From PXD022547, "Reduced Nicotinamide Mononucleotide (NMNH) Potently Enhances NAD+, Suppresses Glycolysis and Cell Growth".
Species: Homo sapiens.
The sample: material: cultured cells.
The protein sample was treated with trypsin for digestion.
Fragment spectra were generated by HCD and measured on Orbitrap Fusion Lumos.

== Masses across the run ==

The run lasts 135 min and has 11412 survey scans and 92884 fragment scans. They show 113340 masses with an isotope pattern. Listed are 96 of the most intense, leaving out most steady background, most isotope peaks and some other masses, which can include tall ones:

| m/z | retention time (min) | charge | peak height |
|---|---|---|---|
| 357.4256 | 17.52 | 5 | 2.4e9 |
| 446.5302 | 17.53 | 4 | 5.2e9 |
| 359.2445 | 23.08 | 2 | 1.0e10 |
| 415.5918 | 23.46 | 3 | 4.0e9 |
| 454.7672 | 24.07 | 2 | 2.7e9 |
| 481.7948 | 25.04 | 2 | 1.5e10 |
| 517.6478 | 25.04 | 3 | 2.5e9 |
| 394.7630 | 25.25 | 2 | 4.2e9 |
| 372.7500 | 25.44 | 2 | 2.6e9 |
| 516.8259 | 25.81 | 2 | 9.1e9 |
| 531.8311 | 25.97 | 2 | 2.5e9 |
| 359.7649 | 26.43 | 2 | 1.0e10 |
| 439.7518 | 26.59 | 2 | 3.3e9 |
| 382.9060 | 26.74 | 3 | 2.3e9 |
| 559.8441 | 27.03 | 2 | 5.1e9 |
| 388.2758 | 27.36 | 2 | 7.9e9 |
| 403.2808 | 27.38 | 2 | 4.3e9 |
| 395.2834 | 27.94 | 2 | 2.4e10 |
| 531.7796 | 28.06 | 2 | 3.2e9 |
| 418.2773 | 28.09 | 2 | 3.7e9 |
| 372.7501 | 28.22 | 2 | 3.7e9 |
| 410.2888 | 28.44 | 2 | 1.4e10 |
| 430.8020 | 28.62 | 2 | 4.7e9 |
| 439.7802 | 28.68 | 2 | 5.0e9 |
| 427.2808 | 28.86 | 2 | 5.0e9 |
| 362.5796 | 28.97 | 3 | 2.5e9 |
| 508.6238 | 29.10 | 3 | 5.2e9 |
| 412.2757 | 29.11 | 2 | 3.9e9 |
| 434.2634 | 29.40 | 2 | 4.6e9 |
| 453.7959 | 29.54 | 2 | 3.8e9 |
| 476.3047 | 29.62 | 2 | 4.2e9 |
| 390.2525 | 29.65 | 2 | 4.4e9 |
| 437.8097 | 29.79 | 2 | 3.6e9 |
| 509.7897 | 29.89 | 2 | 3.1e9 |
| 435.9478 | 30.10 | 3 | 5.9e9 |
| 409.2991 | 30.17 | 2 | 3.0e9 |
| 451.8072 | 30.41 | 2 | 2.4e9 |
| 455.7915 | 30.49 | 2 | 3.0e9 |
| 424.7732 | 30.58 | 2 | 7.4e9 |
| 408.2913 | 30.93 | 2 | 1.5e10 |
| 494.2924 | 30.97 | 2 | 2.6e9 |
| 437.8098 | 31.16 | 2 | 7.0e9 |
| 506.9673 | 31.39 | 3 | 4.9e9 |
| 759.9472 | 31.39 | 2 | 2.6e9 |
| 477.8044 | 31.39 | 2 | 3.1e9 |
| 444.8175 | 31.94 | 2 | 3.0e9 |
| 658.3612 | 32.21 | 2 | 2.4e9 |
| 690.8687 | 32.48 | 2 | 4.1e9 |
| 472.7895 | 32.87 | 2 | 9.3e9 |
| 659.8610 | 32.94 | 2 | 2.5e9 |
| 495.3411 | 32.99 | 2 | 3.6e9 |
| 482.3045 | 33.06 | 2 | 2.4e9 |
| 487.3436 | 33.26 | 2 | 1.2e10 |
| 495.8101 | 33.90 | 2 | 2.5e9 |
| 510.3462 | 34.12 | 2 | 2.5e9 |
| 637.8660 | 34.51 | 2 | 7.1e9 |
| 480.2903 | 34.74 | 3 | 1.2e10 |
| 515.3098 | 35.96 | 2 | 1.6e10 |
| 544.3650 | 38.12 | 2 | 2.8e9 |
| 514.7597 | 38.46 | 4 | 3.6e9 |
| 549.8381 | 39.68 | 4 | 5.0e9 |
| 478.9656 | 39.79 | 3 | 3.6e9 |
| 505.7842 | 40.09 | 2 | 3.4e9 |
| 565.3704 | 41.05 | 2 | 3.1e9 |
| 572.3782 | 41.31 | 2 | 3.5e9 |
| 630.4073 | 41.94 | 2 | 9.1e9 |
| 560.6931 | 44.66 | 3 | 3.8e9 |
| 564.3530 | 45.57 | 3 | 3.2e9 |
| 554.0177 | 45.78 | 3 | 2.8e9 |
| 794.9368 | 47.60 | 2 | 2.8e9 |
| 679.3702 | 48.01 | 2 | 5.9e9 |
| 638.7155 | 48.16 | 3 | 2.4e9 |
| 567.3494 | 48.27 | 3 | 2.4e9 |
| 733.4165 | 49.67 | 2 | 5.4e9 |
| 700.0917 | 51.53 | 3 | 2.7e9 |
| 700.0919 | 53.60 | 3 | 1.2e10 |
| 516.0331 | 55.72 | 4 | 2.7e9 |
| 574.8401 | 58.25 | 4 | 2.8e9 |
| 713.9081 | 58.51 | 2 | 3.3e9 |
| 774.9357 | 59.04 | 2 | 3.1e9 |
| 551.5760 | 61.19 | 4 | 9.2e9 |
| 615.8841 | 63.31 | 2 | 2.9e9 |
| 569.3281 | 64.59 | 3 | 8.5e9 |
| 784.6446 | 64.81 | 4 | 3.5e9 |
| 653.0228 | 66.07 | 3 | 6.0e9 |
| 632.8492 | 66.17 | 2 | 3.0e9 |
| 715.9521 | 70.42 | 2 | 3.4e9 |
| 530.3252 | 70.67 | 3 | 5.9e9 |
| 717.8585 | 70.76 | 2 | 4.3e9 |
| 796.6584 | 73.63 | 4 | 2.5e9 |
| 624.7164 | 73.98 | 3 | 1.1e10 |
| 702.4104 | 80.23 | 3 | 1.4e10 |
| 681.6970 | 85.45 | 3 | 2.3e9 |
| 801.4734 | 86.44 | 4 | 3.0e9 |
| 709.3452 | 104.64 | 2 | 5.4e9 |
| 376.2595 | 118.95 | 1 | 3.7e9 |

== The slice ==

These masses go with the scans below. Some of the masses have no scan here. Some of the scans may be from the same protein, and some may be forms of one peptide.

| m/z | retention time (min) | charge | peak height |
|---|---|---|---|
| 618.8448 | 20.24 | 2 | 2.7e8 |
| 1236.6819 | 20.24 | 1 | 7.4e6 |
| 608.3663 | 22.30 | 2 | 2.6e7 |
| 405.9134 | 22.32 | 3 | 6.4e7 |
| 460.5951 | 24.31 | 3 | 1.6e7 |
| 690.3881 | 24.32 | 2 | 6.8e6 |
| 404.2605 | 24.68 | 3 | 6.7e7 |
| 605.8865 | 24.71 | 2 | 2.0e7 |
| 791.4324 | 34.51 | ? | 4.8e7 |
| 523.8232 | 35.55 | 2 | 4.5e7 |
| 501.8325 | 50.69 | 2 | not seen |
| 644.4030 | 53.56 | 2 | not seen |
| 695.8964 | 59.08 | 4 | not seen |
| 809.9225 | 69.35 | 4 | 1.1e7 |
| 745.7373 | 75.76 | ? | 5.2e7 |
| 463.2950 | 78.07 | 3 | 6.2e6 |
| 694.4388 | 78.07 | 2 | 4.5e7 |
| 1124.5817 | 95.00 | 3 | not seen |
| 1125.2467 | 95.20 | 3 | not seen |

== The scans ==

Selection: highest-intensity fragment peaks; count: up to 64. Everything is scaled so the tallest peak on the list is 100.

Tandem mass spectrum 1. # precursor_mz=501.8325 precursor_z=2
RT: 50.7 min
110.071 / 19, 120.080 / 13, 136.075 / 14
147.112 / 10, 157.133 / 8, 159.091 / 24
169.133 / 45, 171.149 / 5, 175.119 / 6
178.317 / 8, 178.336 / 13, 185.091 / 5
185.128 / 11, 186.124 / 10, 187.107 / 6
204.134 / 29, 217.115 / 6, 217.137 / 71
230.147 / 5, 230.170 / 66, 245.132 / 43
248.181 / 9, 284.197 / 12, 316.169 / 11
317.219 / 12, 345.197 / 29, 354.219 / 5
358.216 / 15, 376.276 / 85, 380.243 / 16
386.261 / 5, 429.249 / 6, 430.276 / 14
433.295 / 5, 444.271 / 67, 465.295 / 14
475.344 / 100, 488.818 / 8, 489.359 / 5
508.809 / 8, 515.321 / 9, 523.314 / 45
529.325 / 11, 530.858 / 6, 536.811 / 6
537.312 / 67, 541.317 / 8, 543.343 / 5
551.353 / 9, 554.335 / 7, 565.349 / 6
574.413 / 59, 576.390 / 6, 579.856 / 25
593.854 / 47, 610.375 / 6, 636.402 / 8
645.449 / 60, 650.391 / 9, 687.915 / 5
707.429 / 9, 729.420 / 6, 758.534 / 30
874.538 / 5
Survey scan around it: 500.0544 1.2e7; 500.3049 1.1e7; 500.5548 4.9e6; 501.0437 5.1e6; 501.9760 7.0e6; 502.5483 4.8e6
ID: LMLAVVK[+229.1629]
Certainty: 95%
Source protein: Annexin A6 (ANXA6, P08133)
Fragment matches: a2 at 217.137; whole tag at 230.170; b2 at 245.132; internal LAV at 284.197; internal MLA at 316.169; b3 at 358.216; y1 at 376.276; b4 at 429.249; y2 at 475.344; y3 at 574.413; y4 at 645.449; y5 at 758.534

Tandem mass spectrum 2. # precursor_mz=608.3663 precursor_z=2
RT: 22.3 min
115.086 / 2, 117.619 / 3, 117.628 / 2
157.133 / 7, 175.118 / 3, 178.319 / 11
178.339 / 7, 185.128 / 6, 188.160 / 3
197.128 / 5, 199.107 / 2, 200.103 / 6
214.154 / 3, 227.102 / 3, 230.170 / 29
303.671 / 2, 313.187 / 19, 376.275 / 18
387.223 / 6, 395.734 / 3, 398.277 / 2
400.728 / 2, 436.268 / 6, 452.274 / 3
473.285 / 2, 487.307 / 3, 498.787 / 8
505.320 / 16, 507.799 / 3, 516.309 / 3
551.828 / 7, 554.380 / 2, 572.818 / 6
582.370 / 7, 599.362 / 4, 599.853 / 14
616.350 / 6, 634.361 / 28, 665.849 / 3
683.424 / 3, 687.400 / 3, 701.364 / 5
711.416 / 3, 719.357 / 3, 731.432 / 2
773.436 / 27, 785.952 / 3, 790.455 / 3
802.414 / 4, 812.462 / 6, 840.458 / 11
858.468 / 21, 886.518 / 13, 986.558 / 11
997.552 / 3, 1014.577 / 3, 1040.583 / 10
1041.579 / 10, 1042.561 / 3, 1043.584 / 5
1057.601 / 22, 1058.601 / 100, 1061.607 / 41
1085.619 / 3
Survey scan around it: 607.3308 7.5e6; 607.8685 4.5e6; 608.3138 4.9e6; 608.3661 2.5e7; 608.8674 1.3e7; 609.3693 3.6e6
ID: LAQIREEK[+229.1629]
Certainty: 99%
Source protein: Cytoplasmic dynein 1 intermediate chain 2 (DYNC1I2, Q13409) (or a close relative)
Fragment matches: a2 at 157.133; b2 at 185.128; whole tag at 230.170; b3 at 313.187; y1 at 376.275; y4-NH3²⁺ at 387.223; y4²⁺ at 395.734; y5²⁺ at 452.274; y2-H2O at 487.307; y2 at 505.320; y6-NH3²⁺ at 507.799; y6²⁺ at 516.309; y7²⁺ at 551.828; a5 at 554.380; b5 at 582.370; p-H2O²⁺ at 599.362; p-NH3²⁺ at 599.853; y3-H2O at 616.350; y3 at 634.361; a6 at 683.424; b6 at 711.416; y4-NH3 at 773.436; y4 at 790.455; a7 at 812.462; b7 at 840.458; y5-NH3 at 886.518; y6-NH3 at 1014.577; y7-NH3 at 1085.619

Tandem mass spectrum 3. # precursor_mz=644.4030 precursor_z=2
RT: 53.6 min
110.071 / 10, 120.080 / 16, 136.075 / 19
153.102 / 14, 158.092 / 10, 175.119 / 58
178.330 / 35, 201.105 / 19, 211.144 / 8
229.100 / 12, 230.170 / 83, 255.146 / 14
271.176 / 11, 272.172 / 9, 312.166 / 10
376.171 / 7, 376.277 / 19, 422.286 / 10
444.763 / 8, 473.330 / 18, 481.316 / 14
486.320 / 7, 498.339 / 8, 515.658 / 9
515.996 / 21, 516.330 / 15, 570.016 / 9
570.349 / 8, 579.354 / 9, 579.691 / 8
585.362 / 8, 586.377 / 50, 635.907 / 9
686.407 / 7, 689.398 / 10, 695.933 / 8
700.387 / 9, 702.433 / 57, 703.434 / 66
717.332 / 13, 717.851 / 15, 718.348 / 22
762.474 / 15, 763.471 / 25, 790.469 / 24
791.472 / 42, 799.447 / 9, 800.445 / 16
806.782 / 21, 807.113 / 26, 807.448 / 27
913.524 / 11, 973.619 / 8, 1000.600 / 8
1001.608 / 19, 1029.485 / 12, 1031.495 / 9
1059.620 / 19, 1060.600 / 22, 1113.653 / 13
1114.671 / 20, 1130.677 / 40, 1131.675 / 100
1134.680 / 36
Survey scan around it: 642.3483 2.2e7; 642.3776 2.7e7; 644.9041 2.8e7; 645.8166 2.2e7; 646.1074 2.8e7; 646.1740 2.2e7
ID: K[+229.1629]LDGFPLLR
Certainty: 25%
Alternative assignments: [+229.1629]-KLDGFPLLR (25%)
Source protein: U2 small nuclear ribonucleoprotein A' (SNRPA1, P09661), if the peptide is right
Fragment matches (top candidate): immonium F at 120.080; y1-NH3 at 158.092; y1 at 175.119; whole tag at 230.170; y2-NH3 at 271.176; y4-NH3 at 481.316; y4 at 498.339; b3 at 586.377; y6 at 702.433; a5 at 762.474; b5 at 790.469; y7-H2O at 799.447; y8-NH3 at 913.524; b7 at 1000.600

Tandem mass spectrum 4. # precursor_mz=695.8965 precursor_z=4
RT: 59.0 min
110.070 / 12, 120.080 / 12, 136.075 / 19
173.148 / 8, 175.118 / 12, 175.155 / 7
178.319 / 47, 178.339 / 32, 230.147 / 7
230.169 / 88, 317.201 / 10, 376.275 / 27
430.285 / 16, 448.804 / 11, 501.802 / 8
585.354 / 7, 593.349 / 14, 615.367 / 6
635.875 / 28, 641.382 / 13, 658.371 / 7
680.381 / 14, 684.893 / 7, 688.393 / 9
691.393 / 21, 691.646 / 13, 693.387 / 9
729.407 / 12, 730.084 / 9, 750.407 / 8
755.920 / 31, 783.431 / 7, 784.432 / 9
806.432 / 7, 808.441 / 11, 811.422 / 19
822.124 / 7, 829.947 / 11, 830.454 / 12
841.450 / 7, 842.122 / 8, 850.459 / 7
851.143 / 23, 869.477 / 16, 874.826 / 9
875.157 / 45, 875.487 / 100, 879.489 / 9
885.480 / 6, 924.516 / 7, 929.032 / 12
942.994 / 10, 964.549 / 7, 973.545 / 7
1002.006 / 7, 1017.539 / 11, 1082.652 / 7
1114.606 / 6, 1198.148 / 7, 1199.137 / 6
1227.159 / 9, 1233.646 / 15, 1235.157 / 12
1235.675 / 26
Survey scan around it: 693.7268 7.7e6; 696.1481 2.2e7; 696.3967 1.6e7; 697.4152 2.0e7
ID: [+229.1629]-SLYSMIK[+229.1629]NDTSGEYK[+229.1629]K[+229.1629]
Certainty: 99%
Source protein: Annexin A6 (ANXA6, P08133)
Fragment matches: immonium Y at 136.075; whole tag at 230.169; b1 at 317.201; y1 at 376.275; b2 at 430.285; y3²⁺ at 448.804; y6²⁺ at 585.354; b3 at 593.349; y7²⁺ at 635.875; b7²⁺ at 641.382; b4 at 680.381; p-H2O⁴⁺ at 691.393; p-NH3⁴⁺ at 691.646; y8²⁺ at 693.387; y13³⁺ at 730.084; y9²⁺ at 750.407; b9²⁺ at 755.920; a5 at 783.431; y14³⁺ at 784.432; b10²⁺ at 806.432; b5 at 811.422; y15³⁺ at 822.124; b11-NH3²⁺ at 841.450; b12-H2O²⁺ at 869.477; b6 at 924.516; y10²⁺ at 929.032; b13²⁺ at 942.994; y5 at 1082.652

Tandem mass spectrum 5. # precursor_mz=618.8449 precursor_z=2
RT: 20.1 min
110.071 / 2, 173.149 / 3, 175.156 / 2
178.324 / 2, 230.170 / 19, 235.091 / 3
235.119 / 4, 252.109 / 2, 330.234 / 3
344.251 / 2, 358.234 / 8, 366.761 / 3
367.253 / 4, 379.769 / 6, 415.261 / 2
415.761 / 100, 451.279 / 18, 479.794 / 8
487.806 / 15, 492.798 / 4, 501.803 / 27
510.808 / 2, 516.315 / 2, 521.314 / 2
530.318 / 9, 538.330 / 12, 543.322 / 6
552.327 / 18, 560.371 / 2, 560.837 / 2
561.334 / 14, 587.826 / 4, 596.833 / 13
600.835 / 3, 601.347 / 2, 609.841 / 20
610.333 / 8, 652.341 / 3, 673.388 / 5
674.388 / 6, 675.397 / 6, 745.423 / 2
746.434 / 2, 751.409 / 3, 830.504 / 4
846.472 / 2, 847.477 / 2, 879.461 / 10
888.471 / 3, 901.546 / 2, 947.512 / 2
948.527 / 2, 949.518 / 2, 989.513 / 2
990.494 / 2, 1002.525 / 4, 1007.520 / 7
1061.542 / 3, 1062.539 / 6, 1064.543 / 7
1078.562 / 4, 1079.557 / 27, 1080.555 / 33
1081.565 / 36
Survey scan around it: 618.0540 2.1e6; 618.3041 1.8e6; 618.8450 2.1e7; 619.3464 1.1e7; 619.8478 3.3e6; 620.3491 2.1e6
ID: [+229.1629]-QK[+229.1629]DATTD
Certainty: 75%
Source protein: Cysteine and histidine-rich domain-containing protein 1 (CHORDC1, Q9UHD1), if the peptide is right
Fragment matches: whole tag at 230.170; y2 at 235.091; a1 at 330.234; b1 at 358.234; b4²⁺ at 451.279; b5-H2O²⁺ at 492.798; b5²⁺ at 501.803; b6-H2O²⁺ at 543.322; b6²⁺ at 552.327; p-H2O²⁺ at 609.841; p-NH3²⁺ at 610.333; b3 at 830.504; y6 at 879.461; b4 at 901.546

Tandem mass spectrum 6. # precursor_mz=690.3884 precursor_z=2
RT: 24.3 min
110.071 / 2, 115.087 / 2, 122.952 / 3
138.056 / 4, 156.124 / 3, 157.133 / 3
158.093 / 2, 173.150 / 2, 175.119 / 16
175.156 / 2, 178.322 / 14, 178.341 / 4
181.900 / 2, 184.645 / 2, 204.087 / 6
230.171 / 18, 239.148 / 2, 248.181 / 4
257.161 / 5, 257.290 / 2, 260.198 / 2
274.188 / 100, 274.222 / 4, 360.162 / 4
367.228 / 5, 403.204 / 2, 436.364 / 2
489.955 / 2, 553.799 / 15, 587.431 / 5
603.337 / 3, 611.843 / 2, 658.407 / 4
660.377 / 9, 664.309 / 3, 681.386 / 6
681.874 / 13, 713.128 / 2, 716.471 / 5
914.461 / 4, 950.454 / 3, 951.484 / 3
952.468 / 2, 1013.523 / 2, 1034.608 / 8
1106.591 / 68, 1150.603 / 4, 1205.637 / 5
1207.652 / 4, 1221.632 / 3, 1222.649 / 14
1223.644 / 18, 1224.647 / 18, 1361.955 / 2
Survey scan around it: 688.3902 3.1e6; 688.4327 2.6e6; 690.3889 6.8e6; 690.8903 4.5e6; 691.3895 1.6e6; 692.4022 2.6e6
ID: [+229.1629]-K[+229.1629]EMSGDVR
Certainty: 85%
Source protein: Annexin A6 (ANXA6, P08133)
Fragment matches: y1-NH3 at 158.093; y1 at 175.119; whole tag at 230.171; y2-NH3 at 257.161; y2 at 274.188; b6²⁺ at 553.799; b1 at 587.431; b7²⁺ at 603.337; y6 at 664.309; p-H2O²⁺ at 681.386; p-NH3²⁺ at 681.874; b2 at 716.471; b6 at 1106.591

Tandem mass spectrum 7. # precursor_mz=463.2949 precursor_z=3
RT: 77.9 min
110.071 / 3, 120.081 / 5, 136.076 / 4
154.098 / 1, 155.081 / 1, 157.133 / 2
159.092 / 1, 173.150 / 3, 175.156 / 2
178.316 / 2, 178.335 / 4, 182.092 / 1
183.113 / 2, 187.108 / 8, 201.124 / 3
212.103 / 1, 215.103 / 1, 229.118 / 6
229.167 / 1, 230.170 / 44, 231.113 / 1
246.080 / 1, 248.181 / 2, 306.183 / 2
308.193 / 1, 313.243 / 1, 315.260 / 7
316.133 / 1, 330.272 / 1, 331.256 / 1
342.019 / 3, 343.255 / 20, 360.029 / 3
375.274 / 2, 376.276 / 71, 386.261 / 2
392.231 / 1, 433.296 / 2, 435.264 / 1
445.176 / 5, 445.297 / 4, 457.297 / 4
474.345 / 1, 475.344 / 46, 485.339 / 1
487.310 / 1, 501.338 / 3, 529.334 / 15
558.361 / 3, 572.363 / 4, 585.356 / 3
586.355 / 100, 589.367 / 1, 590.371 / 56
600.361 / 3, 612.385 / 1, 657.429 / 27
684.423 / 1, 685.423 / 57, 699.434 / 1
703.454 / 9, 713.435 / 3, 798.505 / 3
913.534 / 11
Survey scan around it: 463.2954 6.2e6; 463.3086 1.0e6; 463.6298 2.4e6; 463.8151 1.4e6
ID: [+229.1629]-LWGVIDVK[+229.1629]
Certainty: 99%
Source protein: Cysteine and histidine-rich domain-containing protein 1 (CHORDC1, Q9UHD1)
Fragment matches: immonium W at 159.092; internal DV-CO at 187.108; internal ID-CO at 201.124; internal DV at 215.103; internal ID at 229.118; whole tag at 230.170; a1 at 315.260; b1 at 343.255; y1 at 376.276; y2 at 475.344; a2 at 501.338; b2 at 529.334; a3 at 558.361; y3-H2O at 572.363; b3 at 586.355; y3 at 590.371; a4 at 657.429; b4 at 685.423; y4 at 703.454; b5 at 798.505; b6 at 913.534

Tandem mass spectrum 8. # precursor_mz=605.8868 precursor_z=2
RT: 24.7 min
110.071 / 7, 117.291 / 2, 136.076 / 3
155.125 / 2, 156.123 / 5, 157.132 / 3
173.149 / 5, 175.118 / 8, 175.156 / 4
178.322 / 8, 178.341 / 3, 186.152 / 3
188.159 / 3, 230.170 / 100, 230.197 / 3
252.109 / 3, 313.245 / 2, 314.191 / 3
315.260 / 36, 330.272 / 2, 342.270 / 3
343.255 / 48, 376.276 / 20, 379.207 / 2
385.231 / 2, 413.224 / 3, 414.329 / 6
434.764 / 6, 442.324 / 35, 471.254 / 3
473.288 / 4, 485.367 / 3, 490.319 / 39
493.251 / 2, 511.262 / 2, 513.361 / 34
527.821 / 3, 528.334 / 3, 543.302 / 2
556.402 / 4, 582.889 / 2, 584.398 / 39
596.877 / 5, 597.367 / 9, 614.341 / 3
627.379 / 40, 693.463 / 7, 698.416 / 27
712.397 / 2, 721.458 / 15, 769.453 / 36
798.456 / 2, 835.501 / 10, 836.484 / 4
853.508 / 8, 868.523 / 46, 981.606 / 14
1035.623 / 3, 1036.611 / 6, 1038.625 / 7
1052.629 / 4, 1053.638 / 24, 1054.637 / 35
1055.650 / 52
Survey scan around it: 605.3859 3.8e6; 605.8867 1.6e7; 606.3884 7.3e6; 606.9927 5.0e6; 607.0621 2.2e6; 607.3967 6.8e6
ID: [+229.1629]-IVAAHNK[+229.1629]
Certainty: 99%
Source protein: Small ribosomal subunit protein bS16m (MRPS16, Q9Y3D3)
Fragment matches: immonium H at 110.071; whole tag at 230.170; internal HN at 252.109; a1 at 315.260; b1 at 343.255; y1 at 376.276; internal VAAH at 379.207; y5²⁺ at 385.231; a2 at 414.329; y6²⁺ at 434.764; b2 at 442.324; y2-NH3 at 473.288; a3 at 485.367; y2 at 490.319; b3 at 513.361; a4 at 556.402; b4 at 584.398; y3 at 627.379; a5 at 693.463; y4 at 698.416; b5 at 721.458; y5 at 769.453; b6 at 835.501; y6 at 868.523

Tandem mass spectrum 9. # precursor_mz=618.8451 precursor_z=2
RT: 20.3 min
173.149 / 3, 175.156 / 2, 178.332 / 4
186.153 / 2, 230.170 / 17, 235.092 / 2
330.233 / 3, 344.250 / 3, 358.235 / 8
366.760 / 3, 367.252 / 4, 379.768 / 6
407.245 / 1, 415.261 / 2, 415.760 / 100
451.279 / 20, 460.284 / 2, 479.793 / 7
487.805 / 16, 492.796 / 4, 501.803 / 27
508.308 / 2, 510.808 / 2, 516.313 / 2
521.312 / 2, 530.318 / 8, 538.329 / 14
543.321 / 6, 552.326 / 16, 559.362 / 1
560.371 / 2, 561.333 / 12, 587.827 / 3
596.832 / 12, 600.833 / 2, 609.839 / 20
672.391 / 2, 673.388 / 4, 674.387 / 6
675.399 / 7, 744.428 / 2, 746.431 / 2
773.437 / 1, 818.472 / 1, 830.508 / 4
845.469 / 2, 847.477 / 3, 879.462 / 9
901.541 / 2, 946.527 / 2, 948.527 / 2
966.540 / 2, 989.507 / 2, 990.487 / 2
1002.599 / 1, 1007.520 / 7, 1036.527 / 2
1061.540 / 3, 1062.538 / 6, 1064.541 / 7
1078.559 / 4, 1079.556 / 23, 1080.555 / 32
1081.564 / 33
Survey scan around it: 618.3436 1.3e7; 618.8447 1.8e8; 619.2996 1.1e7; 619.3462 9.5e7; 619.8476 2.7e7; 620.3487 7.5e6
ID: [+229.1629]-QK[+229.1629]DATTD
Certainty: 98%
Source protein: Cysteine and histidine-rich domain-containing protein 1 (CHORDC1, Q9UHD1)
Fragment matches: whole tag at 230.170; y2 at 235.092; a1 at 330.233; b4²⁺ at 451.279; b5-H2O²⁺ at 492.796; b5²⁺ at 501.803; b6-H2O²⁺ at 543.321; b6²⁺ at 552.326; p-H2O²⁺ at 609.839; b3 at 830.508; y6 at 879.462; b5 at 1002.599

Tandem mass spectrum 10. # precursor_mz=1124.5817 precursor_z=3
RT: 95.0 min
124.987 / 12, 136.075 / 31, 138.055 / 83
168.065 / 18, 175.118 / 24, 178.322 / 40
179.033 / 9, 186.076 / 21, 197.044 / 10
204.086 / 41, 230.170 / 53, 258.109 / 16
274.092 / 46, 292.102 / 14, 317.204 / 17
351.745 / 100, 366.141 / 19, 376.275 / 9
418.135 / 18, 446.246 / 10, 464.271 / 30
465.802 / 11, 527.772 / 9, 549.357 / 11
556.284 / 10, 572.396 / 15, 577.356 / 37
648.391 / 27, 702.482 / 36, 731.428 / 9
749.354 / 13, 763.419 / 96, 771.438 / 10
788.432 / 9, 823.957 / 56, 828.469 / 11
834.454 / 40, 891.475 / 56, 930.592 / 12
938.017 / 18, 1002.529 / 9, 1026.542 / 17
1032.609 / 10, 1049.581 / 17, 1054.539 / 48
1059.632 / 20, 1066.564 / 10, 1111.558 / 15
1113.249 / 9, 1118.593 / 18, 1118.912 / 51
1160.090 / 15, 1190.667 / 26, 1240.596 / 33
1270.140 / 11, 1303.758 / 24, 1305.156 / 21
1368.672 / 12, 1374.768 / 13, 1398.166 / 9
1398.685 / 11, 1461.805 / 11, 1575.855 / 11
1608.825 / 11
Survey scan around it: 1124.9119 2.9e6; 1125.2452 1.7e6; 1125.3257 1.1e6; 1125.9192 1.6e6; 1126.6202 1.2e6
ID: [+229.1629]-SFLADAGYGEQELDANSALMELDK[+229.1629]GLR
Certainty: 99%
Source protein: Integrator complex subunit 7 (INTS7, Q9NVH2)
Fragment matches: immonium Y at 136.075; y1 at 175.118; whole tag at 230.170; internal EQ at 258.109; b1 at 317.204; y4²⁺ at 351.745; b2 at 464.271; y6²⁺ at 465.802; a3 at 549.357; b3 at 577.356; b4 at 648.391; y4 at 702.482; y11²⁺ at 731.428; b5 at 763.419; y12²⁺ at 788.432; y13²⁺ at 823.957; b6 at 834.454; b7 at 891.475; y6 at 930.592; y15²⁺ at 938.017; y16²⁺ at 1002.529; a8 at 1026.542; b8 at 1054.539; y7 at 1059.632; y17²⁺ at 1066.564; b9 at 1111.558; p-NH3³⁺ at 1118.912; y8 at 1190.667; b10 at 1240.596; y9 at 1303.758; y22²⁺ at 1305.156; b11 at 1368.672; y12 at 1575.855

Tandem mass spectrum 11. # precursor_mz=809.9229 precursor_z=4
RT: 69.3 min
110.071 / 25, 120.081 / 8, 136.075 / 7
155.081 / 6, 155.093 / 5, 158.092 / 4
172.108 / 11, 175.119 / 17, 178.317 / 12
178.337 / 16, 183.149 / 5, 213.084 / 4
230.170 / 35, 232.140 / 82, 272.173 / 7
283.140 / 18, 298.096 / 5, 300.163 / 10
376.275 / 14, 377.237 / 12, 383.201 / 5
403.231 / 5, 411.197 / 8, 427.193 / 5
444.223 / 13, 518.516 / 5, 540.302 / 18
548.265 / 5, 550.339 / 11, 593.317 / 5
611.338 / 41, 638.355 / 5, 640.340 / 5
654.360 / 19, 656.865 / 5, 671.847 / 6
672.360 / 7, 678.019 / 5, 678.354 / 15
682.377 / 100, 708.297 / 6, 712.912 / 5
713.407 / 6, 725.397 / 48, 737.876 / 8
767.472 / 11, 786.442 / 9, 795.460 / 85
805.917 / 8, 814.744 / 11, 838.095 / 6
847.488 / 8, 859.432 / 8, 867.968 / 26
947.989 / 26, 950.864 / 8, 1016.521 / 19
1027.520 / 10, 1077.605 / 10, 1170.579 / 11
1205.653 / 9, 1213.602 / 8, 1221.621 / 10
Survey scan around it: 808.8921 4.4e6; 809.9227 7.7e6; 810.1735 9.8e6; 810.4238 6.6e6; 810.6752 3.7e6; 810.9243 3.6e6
ID: [+229.1629]-FYAALPGQQHC[+57.0215]YFLNK[+229.1629]DAPLPDGR
Certainty: 99%
Source protein: Mediator of RNA polymerase II transcription subunit 1 (MED1, Q15648)
Fragment matches: immonium H at 110.071; immonium F at 120.081; immonium Y at 136.075; internal PG at 155.081; y1-NH3 at 158.092; y1 at 175.119; whole tag at 230.170; y2 at 232.140; internal PGQ at 283.140; internal HC[+57.0215] at 298.096; b1 at 377.237; internal PGQQ at 411.197; y4-NH3 at 427.193; y4 at 444.223; b2 at 540.302; b3 at 611.338; y6 at 654.360; y15³⁺ at 678.019; b4 at 682.377; y11²⁺ at 712.912; y11²⁺ iso1 at 713.407; y7 at 725.397; y12²⁺ at 786.442; b5 at 795.460; y19³⁺ at 814.744; b17³⁺ at 838.095; y13²⁺ at 867.968; y14²⁺ at 947.989; y15²⁺ at 1016.521; b8 at 1077.605; b9 at 1205.653; y19²⁺ at 1221.621

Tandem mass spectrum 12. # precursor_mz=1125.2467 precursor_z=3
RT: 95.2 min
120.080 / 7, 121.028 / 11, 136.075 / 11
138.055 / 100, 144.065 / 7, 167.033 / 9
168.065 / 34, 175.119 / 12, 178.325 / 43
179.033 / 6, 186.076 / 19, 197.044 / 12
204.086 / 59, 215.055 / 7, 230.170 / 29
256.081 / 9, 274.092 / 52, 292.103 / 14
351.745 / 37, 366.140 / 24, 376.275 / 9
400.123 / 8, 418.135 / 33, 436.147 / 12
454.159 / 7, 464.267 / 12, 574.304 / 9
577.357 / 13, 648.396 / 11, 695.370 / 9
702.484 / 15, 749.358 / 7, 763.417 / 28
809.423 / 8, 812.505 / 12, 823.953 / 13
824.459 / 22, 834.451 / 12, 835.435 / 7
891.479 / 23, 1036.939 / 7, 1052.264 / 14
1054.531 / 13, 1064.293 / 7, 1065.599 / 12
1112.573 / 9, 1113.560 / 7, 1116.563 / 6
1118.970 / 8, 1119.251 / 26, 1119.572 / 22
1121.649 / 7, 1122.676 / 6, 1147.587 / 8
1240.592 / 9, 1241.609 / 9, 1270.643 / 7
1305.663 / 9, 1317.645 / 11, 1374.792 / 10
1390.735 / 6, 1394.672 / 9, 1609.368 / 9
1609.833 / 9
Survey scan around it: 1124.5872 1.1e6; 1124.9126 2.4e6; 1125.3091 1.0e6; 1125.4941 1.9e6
ID: [+229.1629]-SFLADAGYGEQELDANSALMELDK[+229.1629]GLR as its M+2 isotope
Certainty: 90%
Source protein: Integrator complex subunit 7 (INTS7, Q9NVH2)
Fragment matches: immonium F at 120.080; immonium Y at 136.075; y1 at 175.119; whole tag at 230.170; y4²⁺ at 351.745; b2 at 464.267; b3 at 577.357; b4 at 648.396; y4 at 702.484; b5 at 763.417; y13²⁺ at 823.953; y13²⁺ iso1 at 824.459; b6 at 834.451; b7 at 891.479; b8 at 1054.531; b10 at 1240.592; y10 at 1374.792

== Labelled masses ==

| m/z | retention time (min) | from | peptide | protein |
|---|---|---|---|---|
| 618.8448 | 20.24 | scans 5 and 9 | [+229.1629]-QK[+229.1629]DATTD | CHORDC1 |
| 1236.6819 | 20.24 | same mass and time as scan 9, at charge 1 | [+229.1629]-QK[+229.1629]DATTD | CHORDC1 |
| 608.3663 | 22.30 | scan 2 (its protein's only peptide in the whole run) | LAQIREEK[+229.1629] | DYNC1I2 (or a close relative) (rests on one peptide) |
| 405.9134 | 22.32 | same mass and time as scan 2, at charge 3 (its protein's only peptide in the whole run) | LAQIREEK[+229.1629] | DYNC1I2 (or a close relative) (rests on one peptide) |
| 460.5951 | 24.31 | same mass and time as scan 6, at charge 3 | [+229.1629]-K[+229.1629]EMSGDVR | ANXA6 |
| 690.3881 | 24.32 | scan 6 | [+229.1629]-K[+229.1629]EMSGDVR | ANXA6 |
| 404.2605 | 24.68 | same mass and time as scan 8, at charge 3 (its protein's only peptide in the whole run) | [+229.1629]-IVAAHNK[+229.1629] | MRPS16 (rests on one peptide) |
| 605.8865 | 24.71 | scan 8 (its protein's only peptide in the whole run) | [+229.1629]-IVAAHNK[+229.1629] | MRPS16 (rests on one peptide) |
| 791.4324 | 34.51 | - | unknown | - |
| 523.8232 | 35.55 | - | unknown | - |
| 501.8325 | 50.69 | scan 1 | LMLAVVK[+229.1629] | ANXA6 |
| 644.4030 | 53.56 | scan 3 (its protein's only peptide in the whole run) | K[+229.1629]LDGFPLLR (only a guess) | SNRPA1, if the peptide is right (rests on one peptide) |
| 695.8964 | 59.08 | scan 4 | [+229.1629]-SLYSMIK[+229.1629]NDTSGEYK[+229.1629]K[+229.1629] | ANXA6 |
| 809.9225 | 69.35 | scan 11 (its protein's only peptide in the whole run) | [+229.1629]-FYAALPGQQHC[+57.0215]YFLNK[+229.1629]DAPLPDGR | MED1 (rests on one peptide) |
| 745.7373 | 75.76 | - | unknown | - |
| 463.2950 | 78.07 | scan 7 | [+229.1629]-LWGVIDVK[+229.1629] | CHORDC1 |
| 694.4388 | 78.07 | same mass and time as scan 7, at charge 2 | [+229.1629]-LWGVIDVK[+229.1629] | CHORDC1 |
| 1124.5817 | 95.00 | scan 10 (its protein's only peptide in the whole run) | [+229.1629]-SFLADAGYGEQELDANSALMELDK[+229.1629]GLR | INTS7 (rests on one peptide) |
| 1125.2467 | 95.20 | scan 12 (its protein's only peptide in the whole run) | [+229.1629]-SFLADAGYGEQELDANSALMELDK[+229.1629]GLR as its M+2 isotope | INTS7 (rests on one peptide) |

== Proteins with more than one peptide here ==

- Scans 1, 4 and 6: 3 peptides of Annexin A6 (ANXA6, P08133). These scans cover residues 241-247, 300-315 and 580-587 of its 673 residues.
- Scans 7 and 9: 2 peptides of Cysteine and histidine-rich domain-containing protein 1 (CHORDC1, Q9UHD1). These scans cover residues 282-289 and 326-332 of its 332 residues. Scan 5 may belong here too.